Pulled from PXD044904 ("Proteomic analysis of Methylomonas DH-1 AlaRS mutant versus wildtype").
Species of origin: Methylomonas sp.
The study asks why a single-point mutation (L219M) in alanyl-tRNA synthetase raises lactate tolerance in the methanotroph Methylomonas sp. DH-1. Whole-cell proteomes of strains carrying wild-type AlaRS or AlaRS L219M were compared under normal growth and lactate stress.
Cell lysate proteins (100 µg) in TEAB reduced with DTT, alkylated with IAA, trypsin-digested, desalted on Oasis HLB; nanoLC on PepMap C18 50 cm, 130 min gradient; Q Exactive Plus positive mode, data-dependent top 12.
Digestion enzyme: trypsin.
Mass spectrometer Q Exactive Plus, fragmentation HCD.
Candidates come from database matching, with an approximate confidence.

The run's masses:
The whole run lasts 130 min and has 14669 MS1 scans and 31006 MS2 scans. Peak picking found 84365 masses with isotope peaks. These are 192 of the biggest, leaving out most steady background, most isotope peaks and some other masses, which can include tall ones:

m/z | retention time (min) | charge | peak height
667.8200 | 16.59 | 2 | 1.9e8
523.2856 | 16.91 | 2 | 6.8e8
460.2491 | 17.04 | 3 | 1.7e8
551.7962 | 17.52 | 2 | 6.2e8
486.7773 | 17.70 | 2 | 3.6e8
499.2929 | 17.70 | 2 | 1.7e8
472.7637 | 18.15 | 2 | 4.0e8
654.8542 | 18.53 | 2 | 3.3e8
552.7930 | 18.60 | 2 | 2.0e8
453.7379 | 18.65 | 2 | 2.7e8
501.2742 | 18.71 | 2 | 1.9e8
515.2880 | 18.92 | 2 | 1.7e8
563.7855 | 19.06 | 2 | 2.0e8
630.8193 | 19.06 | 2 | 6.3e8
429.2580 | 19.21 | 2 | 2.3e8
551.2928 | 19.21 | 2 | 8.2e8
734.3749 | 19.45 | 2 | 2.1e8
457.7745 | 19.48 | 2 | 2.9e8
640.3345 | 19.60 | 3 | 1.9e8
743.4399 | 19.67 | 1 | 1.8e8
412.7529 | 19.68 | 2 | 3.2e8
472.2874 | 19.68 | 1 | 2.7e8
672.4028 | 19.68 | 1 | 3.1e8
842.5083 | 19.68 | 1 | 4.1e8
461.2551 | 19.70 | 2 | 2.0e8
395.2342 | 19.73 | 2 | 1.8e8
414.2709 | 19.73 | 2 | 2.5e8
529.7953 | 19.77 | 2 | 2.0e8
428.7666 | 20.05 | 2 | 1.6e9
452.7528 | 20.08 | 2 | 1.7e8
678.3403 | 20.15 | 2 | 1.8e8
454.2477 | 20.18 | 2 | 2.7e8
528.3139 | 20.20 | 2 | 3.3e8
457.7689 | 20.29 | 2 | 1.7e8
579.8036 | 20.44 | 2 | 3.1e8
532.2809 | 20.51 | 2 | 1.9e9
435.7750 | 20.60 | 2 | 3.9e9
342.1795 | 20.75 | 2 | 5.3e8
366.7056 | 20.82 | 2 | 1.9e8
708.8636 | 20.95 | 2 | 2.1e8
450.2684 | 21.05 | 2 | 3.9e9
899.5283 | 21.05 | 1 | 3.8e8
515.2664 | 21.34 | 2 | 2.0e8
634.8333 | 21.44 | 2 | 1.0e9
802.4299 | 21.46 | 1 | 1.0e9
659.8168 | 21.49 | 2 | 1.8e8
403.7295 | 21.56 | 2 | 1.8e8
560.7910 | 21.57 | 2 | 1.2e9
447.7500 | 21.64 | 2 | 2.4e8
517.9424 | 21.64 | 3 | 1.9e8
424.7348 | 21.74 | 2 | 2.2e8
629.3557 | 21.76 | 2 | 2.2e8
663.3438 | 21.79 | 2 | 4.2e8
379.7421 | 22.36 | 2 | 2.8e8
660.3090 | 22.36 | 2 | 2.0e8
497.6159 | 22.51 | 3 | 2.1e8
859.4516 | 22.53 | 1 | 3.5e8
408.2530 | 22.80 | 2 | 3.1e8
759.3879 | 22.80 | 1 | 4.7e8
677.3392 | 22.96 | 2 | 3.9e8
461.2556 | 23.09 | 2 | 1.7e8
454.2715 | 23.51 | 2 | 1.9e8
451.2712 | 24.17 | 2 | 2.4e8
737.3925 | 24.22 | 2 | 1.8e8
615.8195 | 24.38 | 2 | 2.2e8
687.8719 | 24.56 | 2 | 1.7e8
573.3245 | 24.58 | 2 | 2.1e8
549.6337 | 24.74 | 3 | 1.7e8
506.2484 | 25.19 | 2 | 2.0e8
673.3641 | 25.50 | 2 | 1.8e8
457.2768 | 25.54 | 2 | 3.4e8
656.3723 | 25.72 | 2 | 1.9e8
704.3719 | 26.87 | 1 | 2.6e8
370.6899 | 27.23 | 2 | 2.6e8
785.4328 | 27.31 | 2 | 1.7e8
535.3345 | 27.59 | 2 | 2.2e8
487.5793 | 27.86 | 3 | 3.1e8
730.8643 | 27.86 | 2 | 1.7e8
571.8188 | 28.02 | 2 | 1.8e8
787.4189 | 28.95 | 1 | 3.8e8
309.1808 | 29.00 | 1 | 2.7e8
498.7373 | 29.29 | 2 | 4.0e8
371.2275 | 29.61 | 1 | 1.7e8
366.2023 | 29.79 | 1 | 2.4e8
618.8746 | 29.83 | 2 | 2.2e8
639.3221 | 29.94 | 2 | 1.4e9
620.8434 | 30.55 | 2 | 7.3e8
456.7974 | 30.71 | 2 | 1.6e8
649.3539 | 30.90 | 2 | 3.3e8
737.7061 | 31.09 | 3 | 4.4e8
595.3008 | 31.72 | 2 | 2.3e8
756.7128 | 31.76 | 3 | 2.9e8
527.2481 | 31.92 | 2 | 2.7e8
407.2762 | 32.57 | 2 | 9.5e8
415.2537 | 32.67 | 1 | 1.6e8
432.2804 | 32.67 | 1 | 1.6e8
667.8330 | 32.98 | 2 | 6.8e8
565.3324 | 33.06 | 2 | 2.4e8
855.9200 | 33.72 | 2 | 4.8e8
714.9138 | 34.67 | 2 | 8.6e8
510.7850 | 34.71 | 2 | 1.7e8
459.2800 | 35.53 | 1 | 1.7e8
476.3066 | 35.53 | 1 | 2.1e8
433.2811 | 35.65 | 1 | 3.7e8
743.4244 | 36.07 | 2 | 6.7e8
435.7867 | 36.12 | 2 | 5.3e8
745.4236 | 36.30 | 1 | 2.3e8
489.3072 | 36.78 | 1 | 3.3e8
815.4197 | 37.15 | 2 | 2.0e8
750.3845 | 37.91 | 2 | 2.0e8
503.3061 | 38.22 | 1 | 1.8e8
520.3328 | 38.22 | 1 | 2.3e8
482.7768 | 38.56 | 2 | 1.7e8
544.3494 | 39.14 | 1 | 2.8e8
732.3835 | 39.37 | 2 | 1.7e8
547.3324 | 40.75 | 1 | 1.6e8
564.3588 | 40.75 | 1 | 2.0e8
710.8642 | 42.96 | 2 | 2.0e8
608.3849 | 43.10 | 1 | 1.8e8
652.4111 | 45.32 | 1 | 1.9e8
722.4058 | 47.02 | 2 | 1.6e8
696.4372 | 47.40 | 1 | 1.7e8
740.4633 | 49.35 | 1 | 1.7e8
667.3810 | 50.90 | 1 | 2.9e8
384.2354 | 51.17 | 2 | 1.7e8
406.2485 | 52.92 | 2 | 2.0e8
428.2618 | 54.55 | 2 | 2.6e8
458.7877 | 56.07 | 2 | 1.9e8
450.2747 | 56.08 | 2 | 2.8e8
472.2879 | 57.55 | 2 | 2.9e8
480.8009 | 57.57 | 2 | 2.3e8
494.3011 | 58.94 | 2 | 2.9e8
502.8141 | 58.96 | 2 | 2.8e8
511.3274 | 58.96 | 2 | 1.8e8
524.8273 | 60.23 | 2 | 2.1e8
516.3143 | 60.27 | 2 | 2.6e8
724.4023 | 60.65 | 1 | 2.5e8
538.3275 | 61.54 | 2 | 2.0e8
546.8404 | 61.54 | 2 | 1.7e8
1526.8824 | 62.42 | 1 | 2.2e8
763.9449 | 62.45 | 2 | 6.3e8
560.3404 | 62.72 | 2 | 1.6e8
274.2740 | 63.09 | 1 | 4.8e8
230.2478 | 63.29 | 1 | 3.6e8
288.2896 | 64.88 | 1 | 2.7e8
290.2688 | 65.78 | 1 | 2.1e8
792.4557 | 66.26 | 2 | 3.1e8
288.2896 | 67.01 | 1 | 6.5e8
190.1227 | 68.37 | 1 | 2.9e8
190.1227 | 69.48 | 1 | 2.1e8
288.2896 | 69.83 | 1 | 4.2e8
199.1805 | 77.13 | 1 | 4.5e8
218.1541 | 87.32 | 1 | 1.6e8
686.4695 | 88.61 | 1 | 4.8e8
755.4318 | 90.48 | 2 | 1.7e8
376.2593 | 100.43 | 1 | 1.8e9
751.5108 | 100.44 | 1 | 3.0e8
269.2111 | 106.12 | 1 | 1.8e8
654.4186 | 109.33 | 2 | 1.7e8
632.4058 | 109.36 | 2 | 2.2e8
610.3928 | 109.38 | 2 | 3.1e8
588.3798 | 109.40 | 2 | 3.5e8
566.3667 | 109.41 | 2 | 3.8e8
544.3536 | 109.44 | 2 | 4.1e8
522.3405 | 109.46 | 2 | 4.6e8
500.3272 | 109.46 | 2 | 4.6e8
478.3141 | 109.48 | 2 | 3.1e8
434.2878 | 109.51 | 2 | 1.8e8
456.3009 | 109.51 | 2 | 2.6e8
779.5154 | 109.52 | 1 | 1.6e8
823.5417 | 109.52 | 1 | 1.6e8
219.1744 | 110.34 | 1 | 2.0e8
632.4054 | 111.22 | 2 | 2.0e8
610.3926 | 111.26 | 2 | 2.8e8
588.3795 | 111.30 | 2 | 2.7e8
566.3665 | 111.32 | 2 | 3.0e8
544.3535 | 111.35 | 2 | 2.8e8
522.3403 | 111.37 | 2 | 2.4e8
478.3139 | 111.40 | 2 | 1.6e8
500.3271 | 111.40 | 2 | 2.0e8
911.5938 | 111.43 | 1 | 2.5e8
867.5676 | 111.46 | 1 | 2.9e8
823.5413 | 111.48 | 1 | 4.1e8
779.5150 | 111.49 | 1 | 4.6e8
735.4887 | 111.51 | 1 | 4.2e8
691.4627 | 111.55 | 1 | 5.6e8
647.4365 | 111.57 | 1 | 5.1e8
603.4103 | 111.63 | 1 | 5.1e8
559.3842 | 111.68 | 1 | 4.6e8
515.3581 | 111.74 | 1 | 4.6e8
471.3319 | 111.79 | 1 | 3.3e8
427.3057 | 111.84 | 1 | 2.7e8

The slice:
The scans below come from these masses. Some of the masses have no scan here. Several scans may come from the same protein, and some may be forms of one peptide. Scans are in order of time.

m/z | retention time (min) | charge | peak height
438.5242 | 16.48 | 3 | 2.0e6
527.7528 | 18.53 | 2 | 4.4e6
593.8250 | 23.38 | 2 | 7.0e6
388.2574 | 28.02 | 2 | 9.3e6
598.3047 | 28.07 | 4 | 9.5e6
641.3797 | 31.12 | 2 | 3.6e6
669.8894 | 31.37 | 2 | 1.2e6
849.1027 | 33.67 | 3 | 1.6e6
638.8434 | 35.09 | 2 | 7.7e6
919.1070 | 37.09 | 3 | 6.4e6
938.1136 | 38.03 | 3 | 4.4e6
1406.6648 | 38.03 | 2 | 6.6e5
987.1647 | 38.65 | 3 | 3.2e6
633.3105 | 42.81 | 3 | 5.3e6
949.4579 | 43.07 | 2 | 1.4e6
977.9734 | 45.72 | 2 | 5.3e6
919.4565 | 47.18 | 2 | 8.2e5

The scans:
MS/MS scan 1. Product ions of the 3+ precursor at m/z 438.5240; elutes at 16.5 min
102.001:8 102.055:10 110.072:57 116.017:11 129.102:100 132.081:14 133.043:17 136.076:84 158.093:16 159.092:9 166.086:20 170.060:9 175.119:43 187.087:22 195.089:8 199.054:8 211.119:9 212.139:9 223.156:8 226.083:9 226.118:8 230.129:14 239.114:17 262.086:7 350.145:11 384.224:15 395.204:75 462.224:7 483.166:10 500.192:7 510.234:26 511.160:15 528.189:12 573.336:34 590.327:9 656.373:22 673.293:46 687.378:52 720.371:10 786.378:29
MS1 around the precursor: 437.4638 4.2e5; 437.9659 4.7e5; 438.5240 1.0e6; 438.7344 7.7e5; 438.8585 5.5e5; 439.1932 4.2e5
Peaks accounted for: 175.12: y(1) +R, 395.20: y(3) +GY, 510.23: y(4) +N[Deamidated], 673.29: y(5) +Y, 786.38: y(6) +I, 462.22: y(7)++ +H, 528.19: b(4), 158.09: y(1)-NH3, 133.04: a(1), 262.09: a(2), 500.19: a(4), 211.12: internal TH-CO, 239.11: internal TH, 102.06: Imm-E, 110.07: Imm-H, 136.08: Imm-Y
Top candidate: C[Carbamidomethyl]ETHIYN[Deamidated]GYR, 0.99
Protein: Biotin carboxylase (A1356_22555, A0A291IHJ9, Methylomonas koyamae)

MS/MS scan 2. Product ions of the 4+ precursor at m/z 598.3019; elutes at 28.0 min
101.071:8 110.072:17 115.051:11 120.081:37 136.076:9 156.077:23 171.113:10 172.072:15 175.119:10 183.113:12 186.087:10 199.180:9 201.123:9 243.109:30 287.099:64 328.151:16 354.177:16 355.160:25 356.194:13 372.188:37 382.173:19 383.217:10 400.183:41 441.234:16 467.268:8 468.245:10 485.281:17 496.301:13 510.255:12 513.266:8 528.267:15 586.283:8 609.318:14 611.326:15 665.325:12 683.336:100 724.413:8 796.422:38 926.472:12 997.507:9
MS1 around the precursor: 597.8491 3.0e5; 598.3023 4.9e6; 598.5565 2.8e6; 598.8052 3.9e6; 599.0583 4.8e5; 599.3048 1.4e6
Peaks accounted for: 175.12: y(1) +R, 383.22: y(3) +HA, 496.30: y(4) +I, 611.33: y(5) +D, 724.41: y(6) +I, 926.47: y(8) +SD, 997.51: y(9) +A, 609.32: b(5), 101.07: Imm-Q, 110.07: Imm-H, 120.08: Imm-F
Top candidate: VMIHQPLGGFQGQASDIDIHAR, 0.90
Protein: ATP-dependent Clp protease proteolytic subunit (clpP, A0A177MXQ7, Methylomonas koyamae)

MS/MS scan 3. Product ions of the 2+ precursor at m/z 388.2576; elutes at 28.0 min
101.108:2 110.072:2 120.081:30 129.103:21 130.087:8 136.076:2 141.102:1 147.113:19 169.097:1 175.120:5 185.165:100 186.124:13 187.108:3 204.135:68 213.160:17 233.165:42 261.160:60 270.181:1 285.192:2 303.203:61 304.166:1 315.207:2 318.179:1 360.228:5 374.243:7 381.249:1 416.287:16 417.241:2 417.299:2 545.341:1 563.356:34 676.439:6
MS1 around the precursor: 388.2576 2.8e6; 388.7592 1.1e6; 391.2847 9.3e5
Peaks accounted for: 147.11: y(1) +K, 204.14: y(2) +G, 303.20: y(3) +V, 416.29: y(4) +L, 563.36: y(5) +F, 676.44: y(6) +I, 213.16: b(2) +VI, 360.23: b(3) +F, 129.10: y(1)-H2O, 130.09: y(1)-NH3, 186.12: y(2)-H2O, 187.11: y(2)-NH3, 285.19: y(3)-H2O, 185.17: a(2), 233.17: internal IF-CO, 261.16: internal IF, 270.18: internal LVG, 374.24: internal IFL, 101.11: Imm-K, 120.08: Imm-F
Top candidate: VIFLVGK, 0.99
Protein: ATP-dependent Clp protease proteolytic subunit (clpP, A0A177MXQ7, Methylomonas koyamae)

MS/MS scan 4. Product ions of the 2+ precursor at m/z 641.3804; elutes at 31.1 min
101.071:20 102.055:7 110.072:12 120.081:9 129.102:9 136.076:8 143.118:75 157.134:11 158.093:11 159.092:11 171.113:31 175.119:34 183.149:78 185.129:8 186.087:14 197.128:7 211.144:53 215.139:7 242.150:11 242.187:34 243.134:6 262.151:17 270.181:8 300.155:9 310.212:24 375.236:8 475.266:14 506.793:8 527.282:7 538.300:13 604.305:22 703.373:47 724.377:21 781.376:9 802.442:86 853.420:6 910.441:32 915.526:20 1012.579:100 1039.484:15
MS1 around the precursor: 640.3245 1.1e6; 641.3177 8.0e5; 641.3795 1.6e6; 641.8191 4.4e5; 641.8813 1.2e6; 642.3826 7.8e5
Peaks accounted for: 175.12: y(1) +R, 475.27: y(4) +QTA, 604.31: y(5) +E, 703.37: y(6) +V, 802.44: y(7) +V, 915.53: y(8) +I, 1012.58: y(9) +P, 506.79: y(9)++, 171.11: b(2) +GL, 270.18: b(3) +V, 158.09: y(1)-NH3, 143.12: a(2), 242.19: a(3), 183.15: internal PI-CO, 197.13: internal VP, 211.14: internal PI, 310.21: internal LVP, 101.07: Imm-Q, 102.06: Imm-E
Top candidate: GLVPIVVEQTAR, 0.99
Protein: ATP-dependent Clp protease proteolytic subunit (clpP, A0A177MXQ7, Methylomonas koyamae)

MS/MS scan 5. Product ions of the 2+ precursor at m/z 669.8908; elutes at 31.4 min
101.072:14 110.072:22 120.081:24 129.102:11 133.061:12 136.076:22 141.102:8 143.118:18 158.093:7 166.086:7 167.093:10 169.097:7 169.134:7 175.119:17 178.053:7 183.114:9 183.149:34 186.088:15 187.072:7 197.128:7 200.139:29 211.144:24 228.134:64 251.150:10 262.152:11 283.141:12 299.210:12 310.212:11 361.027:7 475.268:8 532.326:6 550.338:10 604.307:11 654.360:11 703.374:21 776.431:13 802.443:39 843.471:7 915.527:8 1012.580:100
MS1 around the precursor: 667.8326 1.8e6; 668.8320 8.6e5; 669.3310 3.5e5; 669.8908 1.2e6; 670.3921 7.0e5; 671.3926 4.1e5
Relative to scan 4, this peptide measures about 57.02 Da heavier. Recurring here: scan 4's y(1), y(5), y(6), y(7), y(8) and y(9). Shifted by that mass: scan 4's b(2) to 228.13 (b(3) here).
Peaks accounted for: 175.12: y(1) +R, 604.31: y(5), 703.37: y(6) +V, 802.44: y(7) +V, 915.53: y(8) +I, 1012.58: y(9) +P, 228.13: b(3) +GGL, 158.09: y(1)-NH3, 200.14: a(3), 169.13: internal VP-CO, 183.15: internal PI-CO, 197.13: internal VP, 211.14: internal PI, 310.21: internal LVP, 101.07: Imm-Q
Top candidate: GGLVPIVVEQTAR, 0.99
Protein: ATP-dependent Clp protease proteolytic subunit (clpP, A0A177MXQ7, Methylomonas koyamae)

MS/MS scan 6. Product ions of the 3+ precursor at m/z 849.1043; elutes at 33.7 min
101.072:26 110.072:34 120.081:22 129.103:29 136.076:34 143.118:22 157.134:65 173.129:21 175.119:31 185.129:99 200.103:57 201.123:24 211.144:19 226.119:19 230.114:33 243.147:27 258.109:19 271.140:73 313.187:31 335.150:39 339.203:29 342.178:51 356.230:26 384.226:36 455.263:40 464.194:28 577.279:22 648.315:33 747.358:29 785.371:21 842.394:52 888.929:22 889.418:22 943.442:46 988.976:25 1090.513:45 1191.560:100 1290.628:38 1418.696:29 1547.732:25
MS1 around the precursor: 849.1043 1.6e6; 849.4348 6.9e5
Peaks accounted for: 175.12: y(1) +R, 335.15: y(2) +C[Carbamidomethyl], 464.19: y(3) +E, 577.28: y(4) +I, 648.32: y(5) +A, 785.37: y(6) +H, 842.39: y(7) +G, 943.44: y(8) +T, 1090.51: y(9) +F, 1191.56: y(10) +T, 1290.63: y(11) +V, 1418.70: y(12) +Q, 1547.73: y(13) +E, 888.93: y(15)++ +TQ, 988.98: y(17)++ +SI, 185.13: b(2) +IA, 313.19: b(4) +AG, 384.23: b(5) +A, 455.26: b(6) +A, 157.13: a(2), 356.23: a(5), 173.13: internal LS-CO, 200.10: internal AAG, 201.12: internal LS, 230.11: internal TQ, 258.11: internal QE, 271.14: internal AAGA, 101.07: Imm-Q, 110.07: Imm-H, 120.08: Imm-F
Top candidate: IAAGAALSITQEQVTFTGHAIEC[Carbamidomethyl]R via the M+1 peak, 0.99
Protein: Biotin carboxylase (A1356_22555, A0A291IHJ9, Methylomonas koyamae)

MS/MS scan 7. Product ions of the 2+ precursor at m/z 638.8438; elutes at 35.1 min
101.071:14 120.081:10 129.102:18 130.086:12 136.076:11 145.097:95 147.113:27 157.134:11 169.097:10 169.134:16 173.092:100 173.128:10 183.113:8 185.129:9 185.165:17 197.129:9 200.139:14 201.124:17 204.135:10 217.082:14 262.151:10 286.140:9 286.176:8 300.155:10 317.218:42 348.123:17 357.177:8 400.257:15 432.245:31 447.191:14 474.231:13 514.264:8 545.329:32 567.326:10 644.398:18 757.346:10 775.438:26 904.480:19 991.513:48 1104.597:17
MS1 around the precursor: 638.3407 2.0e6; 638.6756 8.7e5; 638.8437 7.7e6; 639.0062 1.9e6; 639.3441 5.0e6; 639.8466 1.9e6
Peaks accounted for: 147.11: y(1) +K, 317.22: y(3) +GI, 432.25: y(4) +D, 545.33: y(5) +I, 644.40: y(6) +V, 775.44: y(7) +M, 904.48: y(8) +E, 991.51: y(9) +S, 1104.60: y(10) +L, 173.09: b(2) +TA, 286.18: b(3) +L, 129.10: y(1)-H2O, 130.09: y(1)-NH3, 145.10: a(2), 157.13: internal AL-CO, 173.13: internal LS-CO, 183.11: internal LS-H2O, 185.13: internal AL, 201.12: internal LS, 217.08: internal SE, 286.14: internal IDG, 348.12: internal SEM, 447.19: internal SEMV
Top candidate: TALSEMVIDGIK, 0.99
Protein: Biotin carboxylase (A1356_22555, A0A291IHJ9, Methylomonas koyamae)

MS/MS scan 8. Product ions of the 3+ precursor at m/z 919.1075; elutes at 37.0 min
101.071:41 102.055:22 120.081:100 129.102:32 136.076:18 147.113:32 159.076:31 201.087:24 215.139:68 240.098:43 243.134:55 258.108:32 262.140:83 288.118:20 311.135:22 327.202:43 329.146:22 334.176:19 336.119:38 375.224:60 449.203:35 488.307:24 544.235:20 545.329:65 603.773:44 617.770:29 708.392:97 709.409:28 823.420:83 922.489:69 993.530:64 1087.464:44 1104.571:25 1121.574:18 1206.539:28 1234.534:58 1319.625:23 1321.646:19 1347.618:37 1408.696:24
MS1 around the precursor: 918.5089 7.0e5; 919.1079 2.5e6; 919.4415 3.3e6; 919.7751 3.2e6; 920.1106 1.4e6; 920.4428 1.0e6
Peaks accounted for: 147.11: y(1) +K, 262.14: y(2) +D, 375.22: y(3) +I, 488.31: y(4) +L, 545.33: y(5) +G, 708.39: y(6) +Y, 823.42: y(7) +D, 922.49: y(8) +V, 993.53: y(9) +A, 1121.57: y(10) +Q, 1408.70: y(13) +SAE, 243.13: b(2) +IE, 1087.46: b(9), 544.24: b(9)++, 1234.53: b(10) +F, 617.77: b(10)++, 1347.62: b(11) +L, 129.10: y(1)-H2O, 215.14: a(2), 1206.54: a(10), 1319.63: a(11), 159.08: internal SA, 201.09: internal AE, 240.10: internal EQ-H2O, 258.11: internal EQ, 288.12: internal SAE, 311.14: internal AEQ-H2O, 329.15: internal AEQ, 334.18: internal YGL, 336.12: internal DYG, 449.20: internal AVDY, 101.07: Imm-Q, 102.06: Imm-E, 120.08: Imm-F, 136.08: Imm-Y
Top candidate: IEQDTDRDNFLSAEQAVDYGLIDK, 0.99
Protein: ATP-dependent Clp protease proteolytic subunit (clpP, A0A177MXQ7, Methylomonas koyamae)

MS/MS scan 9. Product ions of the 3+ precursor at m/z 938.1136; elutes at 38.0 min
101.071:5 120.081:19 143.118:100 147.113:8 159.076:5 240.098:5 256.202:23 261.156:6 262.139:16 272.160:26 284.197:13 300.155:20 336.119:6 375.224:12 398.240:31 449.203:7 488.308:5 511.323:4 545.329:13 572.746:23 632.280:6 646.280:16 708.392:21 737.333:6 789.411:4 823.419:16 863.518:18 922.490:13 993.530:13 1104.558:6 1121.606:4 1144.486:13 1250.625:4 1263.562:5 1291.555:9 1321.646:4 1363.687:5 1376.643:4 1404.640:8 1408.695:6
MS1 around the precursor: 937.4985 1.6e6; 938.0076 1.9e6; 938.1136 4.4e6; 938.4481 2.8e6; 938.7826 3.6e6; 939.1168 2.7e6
Compared with scan 8, the neutral mass is about 57.02 Da heavier. Shared peaks include that scan's y(3), y(4), y(5), y(6), y(7), y(8), y(9) and y(13). Shifted by that mass, divided by the ion's charge: that scan's b(2) to 300.16, b(9) to 1144.49, b(9)++ to 572.75, b(10) to 1291.56, b(10)++ to 646.28.
Peaks accounted for: 147.11: y(1) +K, 262.14: y(2) +D, 375.22: y(3) +I, 488.31: y(4) +L, 545.33: y(5) +G, 708.39: y(6) +Y, 823.42: y(7) +D, 922.49: y(8) +V, 993.53: y(9) +A, 1250.63: y(11) +EQ, 1408.70: y(13) +SA, 300.16: b(2) +[Carbamidomethyl]-IE, 1144.49: b(9), 572.75: b(9)++, 1291.56: b(10) +F, 646.28: b(10)++, 1404.64: b(11) +L, 1104.56: y(10)-NH3, 449.20: b(7)-H2O++, 737.33: b(12)-H2O++, 143.12: a(1), 272.16: a(2), 1263.56: a(10), 1376.64: a(11), 159.08: internal SA, 284.20: internal GLI, 336.12: internal DYG, 101.07: Imm-Q, 120.08: Imm-F
Top candidate: [Carbamidomethyl]-IEQDTDRDNFLSAEQAVDYGLIDK, 0.65; IE[Carbamidomethyl]QDTDRDNFLSAEQAVDYGLIDK, 0.05; something unlisted, 0.30
Protein: ATP-dependent Clp protease proteolytic subunit (clpP, A0A177MXQ7, Methylomonas koyamae), if the peptide is right

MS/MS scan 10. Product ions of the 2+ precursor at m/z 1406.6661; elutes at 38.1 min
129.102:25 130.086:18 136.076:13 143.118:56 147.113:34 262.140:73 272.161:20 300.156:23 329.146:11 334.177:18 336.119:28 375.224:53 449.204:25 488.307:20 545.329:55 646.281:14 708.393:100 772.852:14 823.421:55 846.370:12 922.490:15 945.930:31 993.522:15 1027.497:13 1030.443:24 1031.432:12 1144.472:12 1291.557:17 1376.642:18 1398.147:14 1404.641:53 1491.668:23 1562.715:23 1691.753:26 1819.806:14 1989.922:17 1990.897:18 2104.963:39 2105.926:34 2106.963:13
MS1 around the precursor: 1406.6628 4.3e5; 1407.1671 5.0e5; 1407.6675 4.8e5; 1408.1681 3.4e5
Relative to scan 8, this peptide measures about 57.02 Da heavier. Shared peaks include that scan's y(2), y(3), y(4), y(5), y(6), y(7), y(8) and y(9). Shifted by that mass: that scan's b(2) to 300.16, b(10) to 1291.56, b(11) to 1404.64.
Peaks accounted for: 147.11: y(1) +K, 262.14: y(2) +D, 375.22: y(3) +I, 488.31: y(4) +L, 545.33: y(5) +G, 708.39: y(6) +Y, 823.42: y(7) +D, 922.49: y(8) +V, 993.52: y(9) +A, 300.16: b(2) +IE[Carbamidomethyl], 1030.44: b(8), 1291.56: b(10) +NF, 1404.64: b(11) +L, 1491.67: b(12) +S, 1562.72: b(13) +A, 1691.75: b(14) +E, 846.37: b(14)++, 1819.81: b(15) +Q, 945.93: b(16)++ +A, 1989.92: b(17) +V, 2104.96: b(18) +D, 129.10: y(1)-H2O, 130.09: y(1)-NH3, 772.85: b(13)-H2O++, 272.16: a(2), 1376.64: a(11), 1398.15: precursor-NH3++, 329.15: internal AEQ, 334.18: internal YGL, 336.12: internal DYG, 449.20: internal AVDY, 136.08: Imm-Y
Top candidate: IE[Carbamidomethyl]QDTDRDNFLSAEQAVDYGLIDK, 0.50; something unlisted, 0.50
Protein: ATP-dependent Clp protease proteolytic subunit (clpP, A0A177MXQ7, Methylomonas koyamae), if the peptide is right

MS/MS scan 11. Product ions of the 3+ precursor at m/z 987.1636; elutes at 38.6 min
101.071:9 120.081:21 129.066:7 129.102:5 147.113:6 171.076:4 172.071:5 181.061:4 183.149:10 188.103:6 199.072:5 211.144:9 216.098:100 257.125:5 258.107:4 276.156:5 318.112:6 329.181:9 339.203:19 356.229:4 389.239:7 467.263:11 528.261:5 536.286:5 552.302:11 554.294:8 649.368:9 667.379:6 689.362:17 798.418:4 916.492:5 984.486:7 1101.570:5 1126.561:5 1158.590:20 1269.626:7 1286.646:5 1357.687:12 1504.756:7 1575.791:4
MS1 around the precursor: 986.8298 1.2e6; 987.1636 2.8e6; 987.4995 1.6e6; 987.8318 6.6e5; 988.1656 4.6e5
Peaks accounted for: 147.11: y(1) +K, 276.16: y(2) +E, 389.24: y(3) +L, 552.30: y(4) +Y, 689.36: y(5) +H, 916.49: y(7) +NI, 1101.57: y(9) +GQ, 1158.59: y(10) +G, 1286.65: y(11) +Q, 1357.69: y(12) +A, 1504.76: y(13) +F, 1575.79: y(14) +A, 216.10: b(2) +TN, 329.18: b(3) +I, 667.38: b(6) +PLQ, 129.10: y(1)-H2O, 1269.63: y(11)-NH3, 199.07: b(2)-NH3, 649.37: b(6)-H2O, 188.10: a(2), 183.15: internal IP-CO, 211.14: internal IP, 257.13: internal QQ, 258.11: internal ADA, 318.11: internal MAD, 339.20: internal PLQ, 467.26: internal PLQQ, 554.29: internal PLQQS, 101.07: Imm-Q, 120.08: Imm-F
Top candidate: TNIPLQQSIMADAAFAQGGQNIHYLEK via the M+1 peak, 0.98
Protein: Biotin carboxylase (A1356_22555, A0A291IHJ9, Methylomonas koyamae)

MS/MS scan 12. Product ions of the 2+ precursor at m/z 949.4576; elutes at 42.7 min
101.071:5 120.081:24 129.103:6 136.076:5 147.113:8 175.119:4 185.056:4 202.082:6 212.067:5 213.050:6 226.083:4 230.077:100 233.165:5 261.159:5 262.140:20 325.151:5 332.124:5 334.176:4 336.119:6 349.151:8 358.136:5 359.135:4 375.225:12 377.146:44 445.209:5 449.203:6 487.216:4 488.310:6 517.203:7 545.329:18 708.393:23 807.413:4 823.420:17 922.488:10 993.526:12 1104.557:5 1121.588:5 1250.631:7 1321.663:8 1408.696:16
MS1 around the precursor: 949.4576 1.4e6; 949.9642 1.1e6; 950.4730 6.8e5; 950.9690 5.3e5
Relative to scan 8, the neutral mass is about 857.40 Da lighter. Recurring here: that scan's y(4), y(5), y(6), y(7), y(8), y(9), y(10) and y(13).
Peaks accounted for: 147.11: y(1) +K, 262.14: y(2) +D, 375.23: y(3) +I, 488.31: y(4) +L, 545.33: y(5) +G, 708.39: y(6) +Y, 823.42: y(7) +D, 922.49: y(8) +V, 993.53: y(9) +A, 1121.59: y(10) +Q, 1250.63: y(11) +E, 1321.66: y(12) +A, 1408.70: y(13) +S, 230.08: b(2) +DN, 377.15: b(3) +F, 129.10: y(1)-H2O, 1104.56: y(10)-NH3, 212.07: b(2)-H2O, 213.05: b(2)-NH3, 359.14: b(3)-H2O, 202.08: a(2), 349.15: a(3), 233.17: internal FL-CO, 261.16: internal FL, 334.18: internal YGL, 336.12: internal DYG, 449.20: internal AVDY, 101.07: Imm-Q, 120.08: Imm-F, 136.08: Imm-Y
Top candidate: DNFLSAEQAVDYGLIDK, 0.90
Protein: ATP-dependent Clp protease proteolytic subunit (clpP, A0A177MXQ7, Methylomonas koyamae)

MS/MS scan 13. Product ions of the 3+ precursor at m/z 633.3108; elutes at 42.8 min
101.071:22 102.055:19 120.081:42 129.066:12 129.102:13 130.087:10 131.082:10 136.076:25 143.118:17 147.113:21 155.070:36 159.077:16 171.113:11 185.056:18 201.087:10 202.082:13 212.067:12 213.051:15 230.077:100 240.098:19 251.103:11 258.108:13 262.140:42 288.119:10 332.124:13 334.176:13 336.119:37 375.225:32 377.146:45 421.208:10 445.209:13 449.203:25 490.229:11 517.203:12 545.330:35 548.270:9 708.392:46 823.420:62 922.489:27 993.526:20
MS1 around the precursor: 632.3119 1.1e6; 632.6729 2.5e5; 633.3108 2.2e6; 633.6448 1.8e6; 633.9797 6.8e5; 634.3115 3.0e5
Same neutral mass as scan 12, in a different charge state and at about the same time. Shared peaks include that scan's y(1), y(2), y(3), y(5), y(6), y(7), y(8) and y(9).
Peaks accounted for: 147.11: y(1) +K, 262.14: y(2) +D, 375.23: y(3) +I, 545.33: y(5) +GL, 708.39: y(6) +Y, 823.42: y(7) +D, 922.49: y(8) +V, 993.53: y(9) +A, 230.08: b(2) +DN, 377.15: b(3) +F, 490.23: b(4) +L, 129.10: y(1)-H2O, 130.09: y(1)-NH3, 212.07: b(2)-H2O, 213.05: b(2)-NH3, 202.08: a(2), 131.08: internal SA-CO, 143.12: internal AV-CO, 159.08: internal SA, 171.11: internal AV, 201.09: internal AE, 240.10: internal EQ-H2O, 258.11: internal EQ, 288.12: internal SAE, 334.18: internal YGL, 336.12: internal DYG, 449.20: internal AVDY, 101.07: Imm-Q, 102.06: Imm-E, 120.08: Imm-F, 136.08: Imm-Y
Top candidate: DNFLSAEQAVDYGLIDK, 0.99
Protein: ATP-dependent Clp protease proteolytic subunit (clpP, A0A177MXQ7, Methylomonas koyamae)

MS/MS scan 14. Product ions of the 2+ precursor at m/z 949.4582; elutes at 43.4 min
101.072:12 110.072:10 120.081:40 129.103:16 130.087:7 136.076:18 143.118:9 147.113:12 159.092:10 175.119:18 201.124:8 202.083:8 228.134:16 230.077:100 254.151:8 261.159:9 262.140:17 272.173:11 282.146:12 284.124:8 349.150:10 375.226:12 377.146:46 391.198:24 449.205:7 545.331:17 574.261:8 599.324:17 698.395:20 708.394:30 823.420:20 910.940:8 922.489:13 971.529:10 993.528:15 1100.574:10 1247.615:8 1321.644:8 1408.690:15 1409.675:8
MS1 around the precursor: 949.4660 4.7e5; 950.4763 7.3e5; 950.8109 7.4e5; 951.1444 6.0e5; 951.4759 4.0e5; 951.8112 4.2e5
Same precursor as scan 12. Shared peaks include that scan's y(2), y(3), y(5), y(6), y(7), y(8), y(9) and y(13).
Peaks accounted for: 147.11: y(1) +K, 262.14: y(2) +D, 375.23: y(3) +I, 545.33: y(5) +GL, 708.39: y(6) +Y, 823.42: y(7) +D, 922.49: y(8) +V, 993.53: y(9) +A, 1408.69: y(13), 230.08: b(2) +DN, 377.15: b(3) +F, 129.10: y(1)-H2O, 130.09: y(1)-NH3, 202.08: a(2), 349.15: a(3), 201.12: internal LS, 261.16: internal FL, 449.21: internal AVDY, 101.07: Imm-Q, 120.08: Imm-F, 136.08: Imm-Y
Top candidate: DNFLSAEQAVDYGLIDK, 0.99
Protein: ATP-dependent Clp protease proteolytic subunit (clpP, A0A177MXQ7, Methylomonas koyamae)

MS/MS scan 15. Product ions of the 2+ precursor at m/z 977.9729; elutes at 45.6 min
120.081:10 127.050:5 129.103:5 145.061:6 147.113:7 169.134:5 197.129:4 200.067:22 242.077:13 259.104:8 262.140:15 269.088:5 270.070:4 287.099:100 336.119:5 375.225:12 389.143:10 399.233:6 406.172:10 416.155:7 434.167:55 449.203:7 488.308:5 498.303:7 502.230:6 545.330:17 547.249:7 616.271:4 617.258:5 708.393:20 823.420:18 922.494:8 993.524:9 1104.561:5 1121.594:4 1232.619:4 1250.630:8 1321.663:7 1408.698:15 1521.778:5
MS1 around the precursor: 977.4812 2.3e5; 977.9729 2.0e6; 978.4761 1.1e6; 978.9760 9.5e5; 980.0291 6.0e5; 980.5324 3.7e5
Against scan 13, this peptide measures about 57.02 Da heavier. The peaks in common include that scan's y(1), y(2), y(3), y(5), y(6), y(7), y(8) and y(9). Moved by the same mass: scan 13's b(2) to 287.10, b(3) to 434.17, b(4) to 547.25.
Peaks accounted for: 147.11: y(1) +K, 262.14: y(2) +D, 375.23: y(3) +I, 488.31: y(4) +L, 545.33: y(5) +G, 708.39: y(6) +Y, 823.42: y(7) +D, 922.49: y(8) +V, 993.52: y(9) +A, 1121.59: y(10) +Q, 1250.63: y(11) +E, 1321.66: y(12) +A, 1408.70: y(13) +S, 1521.78: y(14) +L, 287.10: b(2) +[Carbamidomethyl]-DN, 434.17: b(3) +F, 547.25: b(4) +L, 129.10: y(1)-H2O, 1104.56: y(10)-NH3, 1232.62: y(11)-H2O, 269.09: b(2)-H2O, 270.07: b(2)-NH3, 416.16: b(3)-H2O, 616.27: b(5)-H2O, 617.26: b(5)-NH3, 145.06: a(1), 259.10: a(2), 406.17: a(3), 336.12: internal DYG, 449.20: internal AVDY, 120.08: Imm-F
Top candidate: [Carbamidomethyl]-DNFLSAEQAVDYGLIDK, 0.60; D[Carbamidomethyl]NFLSAEQAVDYGLIDK, 0.10; something unlisted, 0.30
Protein: ATP-dependent Clp protease proteolytic subunit (clpP, A0A177MXQ7, Methylomonas koyamae), if the peptide is right

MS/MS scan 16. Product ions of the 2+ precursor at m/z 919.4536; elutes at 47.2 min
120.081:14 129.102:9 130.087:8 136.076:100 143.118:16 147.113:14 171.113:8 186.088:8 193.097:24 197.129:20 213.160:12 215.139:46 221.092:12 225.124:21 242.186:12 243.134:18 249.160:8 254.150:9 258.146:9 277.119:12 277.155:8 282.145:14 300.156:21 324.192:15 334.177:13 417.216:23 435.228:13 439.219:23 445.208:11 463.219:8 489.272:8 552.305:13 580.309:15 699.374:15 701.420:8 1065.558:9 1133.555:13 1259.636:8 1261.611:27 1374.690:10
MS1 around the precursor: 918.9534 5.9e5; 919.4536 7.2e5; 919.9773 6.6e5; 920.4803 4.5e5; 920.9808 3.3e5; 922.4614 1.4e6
Peaks accounted for: 147.11: y(1) +K, 439.22: y(3) +YE, 552.31: y(4) +L, 699.37: y(5) +F, 1133.56: y(9), 1261.61: y(11) +GA, 1374.69: y(12) +L, 243.13: b(2) +EI, 300.16: b(3) +G, 463.22: b(4) +Y, 129.10: y(1)-H2O, 130.09: y(1)-NH3, 258.15: y(2)-H2O, 225.12: b(2)-H2O, 282.15: b(3)-H2O, 445.21: b(4)-H2O, 215.14: a(2), 435.23: a(4), 143.12: internal IG-CO, 171.11: internal IG, 186.09: internal GAG, 193.10: internal GY-CO, 221.09: internal GY, 249.16: internal YL-CO, 277.12: internal FE, 277.16: internal YL, 334.18: internal IGY, 120.08: Imm-F, 136.08: Imm-Y
Top candidate: EIGYLGAGTFEFLYEK via the M+1 peak, 0.99
Protein: Biotin carboxylase (A1356_22555, A0A291IHJ9, Methylomonas koyamae)

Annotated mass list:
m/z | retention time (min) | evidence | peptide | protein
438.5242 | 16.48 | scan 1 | C[Carbamidomethyl]ETHIYN[Deamidated]GYR | Biotin carboxylase (A0A291IHJ9)
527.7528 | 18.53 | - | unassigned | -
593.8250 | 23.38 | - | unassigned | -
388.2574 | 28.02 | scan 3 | VIFLVGK | clpP
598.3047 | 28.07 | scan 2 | VMIHQPLGGFQGQASDIDIHAR | clpP
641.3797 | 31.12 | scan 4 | GLVPIVVEQTAR | clpP
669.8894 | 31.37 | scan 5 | GGLVPIVVEQTAR | clpP
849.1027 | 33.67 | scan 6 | IAAGAALSITQEQVTFTGHAIEC[Carbamidomethyl]R via the M+1 peak | Biotin carboxylase (A0A291IHJ9)
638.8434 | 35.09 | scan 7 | TALSEMVIDGIK | Biotin carboxylase (A0A291IHJ9)
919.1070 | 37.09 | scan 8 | IEQDTDRDNFLSAEQAVDYGLIDK | clpP
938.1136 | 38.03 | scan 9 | [Carbamidomethyl]-IEQDTDRDNFLSAEQAVDYGLIDK (uncertain) | clpP, if the peptide is right
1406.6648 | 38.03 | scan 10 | IE[Carbamidomethyl]QDTDRDNFLSAEQAVDYGLIDK (uncertain) | clpP, if the peptide is right
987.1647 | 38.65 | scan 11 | TNIPLQQSIMADAAFAQGGQNIHYLEK via the M+1 peak | Biotin carboxylase (A0A291IHJ9)
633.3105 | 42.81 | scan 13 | DNFLSAEQAVDYGLIDK | clpP
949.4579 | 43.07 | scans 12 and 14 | DNFLSAEQAVDYGLIDK | clpP
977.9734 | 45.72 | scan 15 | [Carbamidomethyl]-DNFLSAEQAVDYGLIDK (uncertain) | clpP, if the peptide is right
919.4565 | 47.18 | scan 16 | EIGYLGAGTFEFLYEK via the M+1 peak | Biotin carboxylase (A0A291IHJ9)

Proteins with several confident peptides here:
- Scans 1, 6, 7, 11 and 16: 5 peptides of Biotin carboxylase (A1356_22555, A0A291IHJ9, Methylomonas koyamae). These scans cover residues 266-281, 315-338, 367-376 and 404-442 of its 447 residues.
- Scans 2, 3, 4, 5, 8, 12, 13 and 14: 6 peptides of ATP-dependent Clp protease proteolytic subunit (clpP, A0A177MXQ7, Methylomonas koyamae). These scans cover residues 7-19, 35-41, 126-147 and 171-194 of its 201 residues. Scans 9, 10 and 15 may belong here too.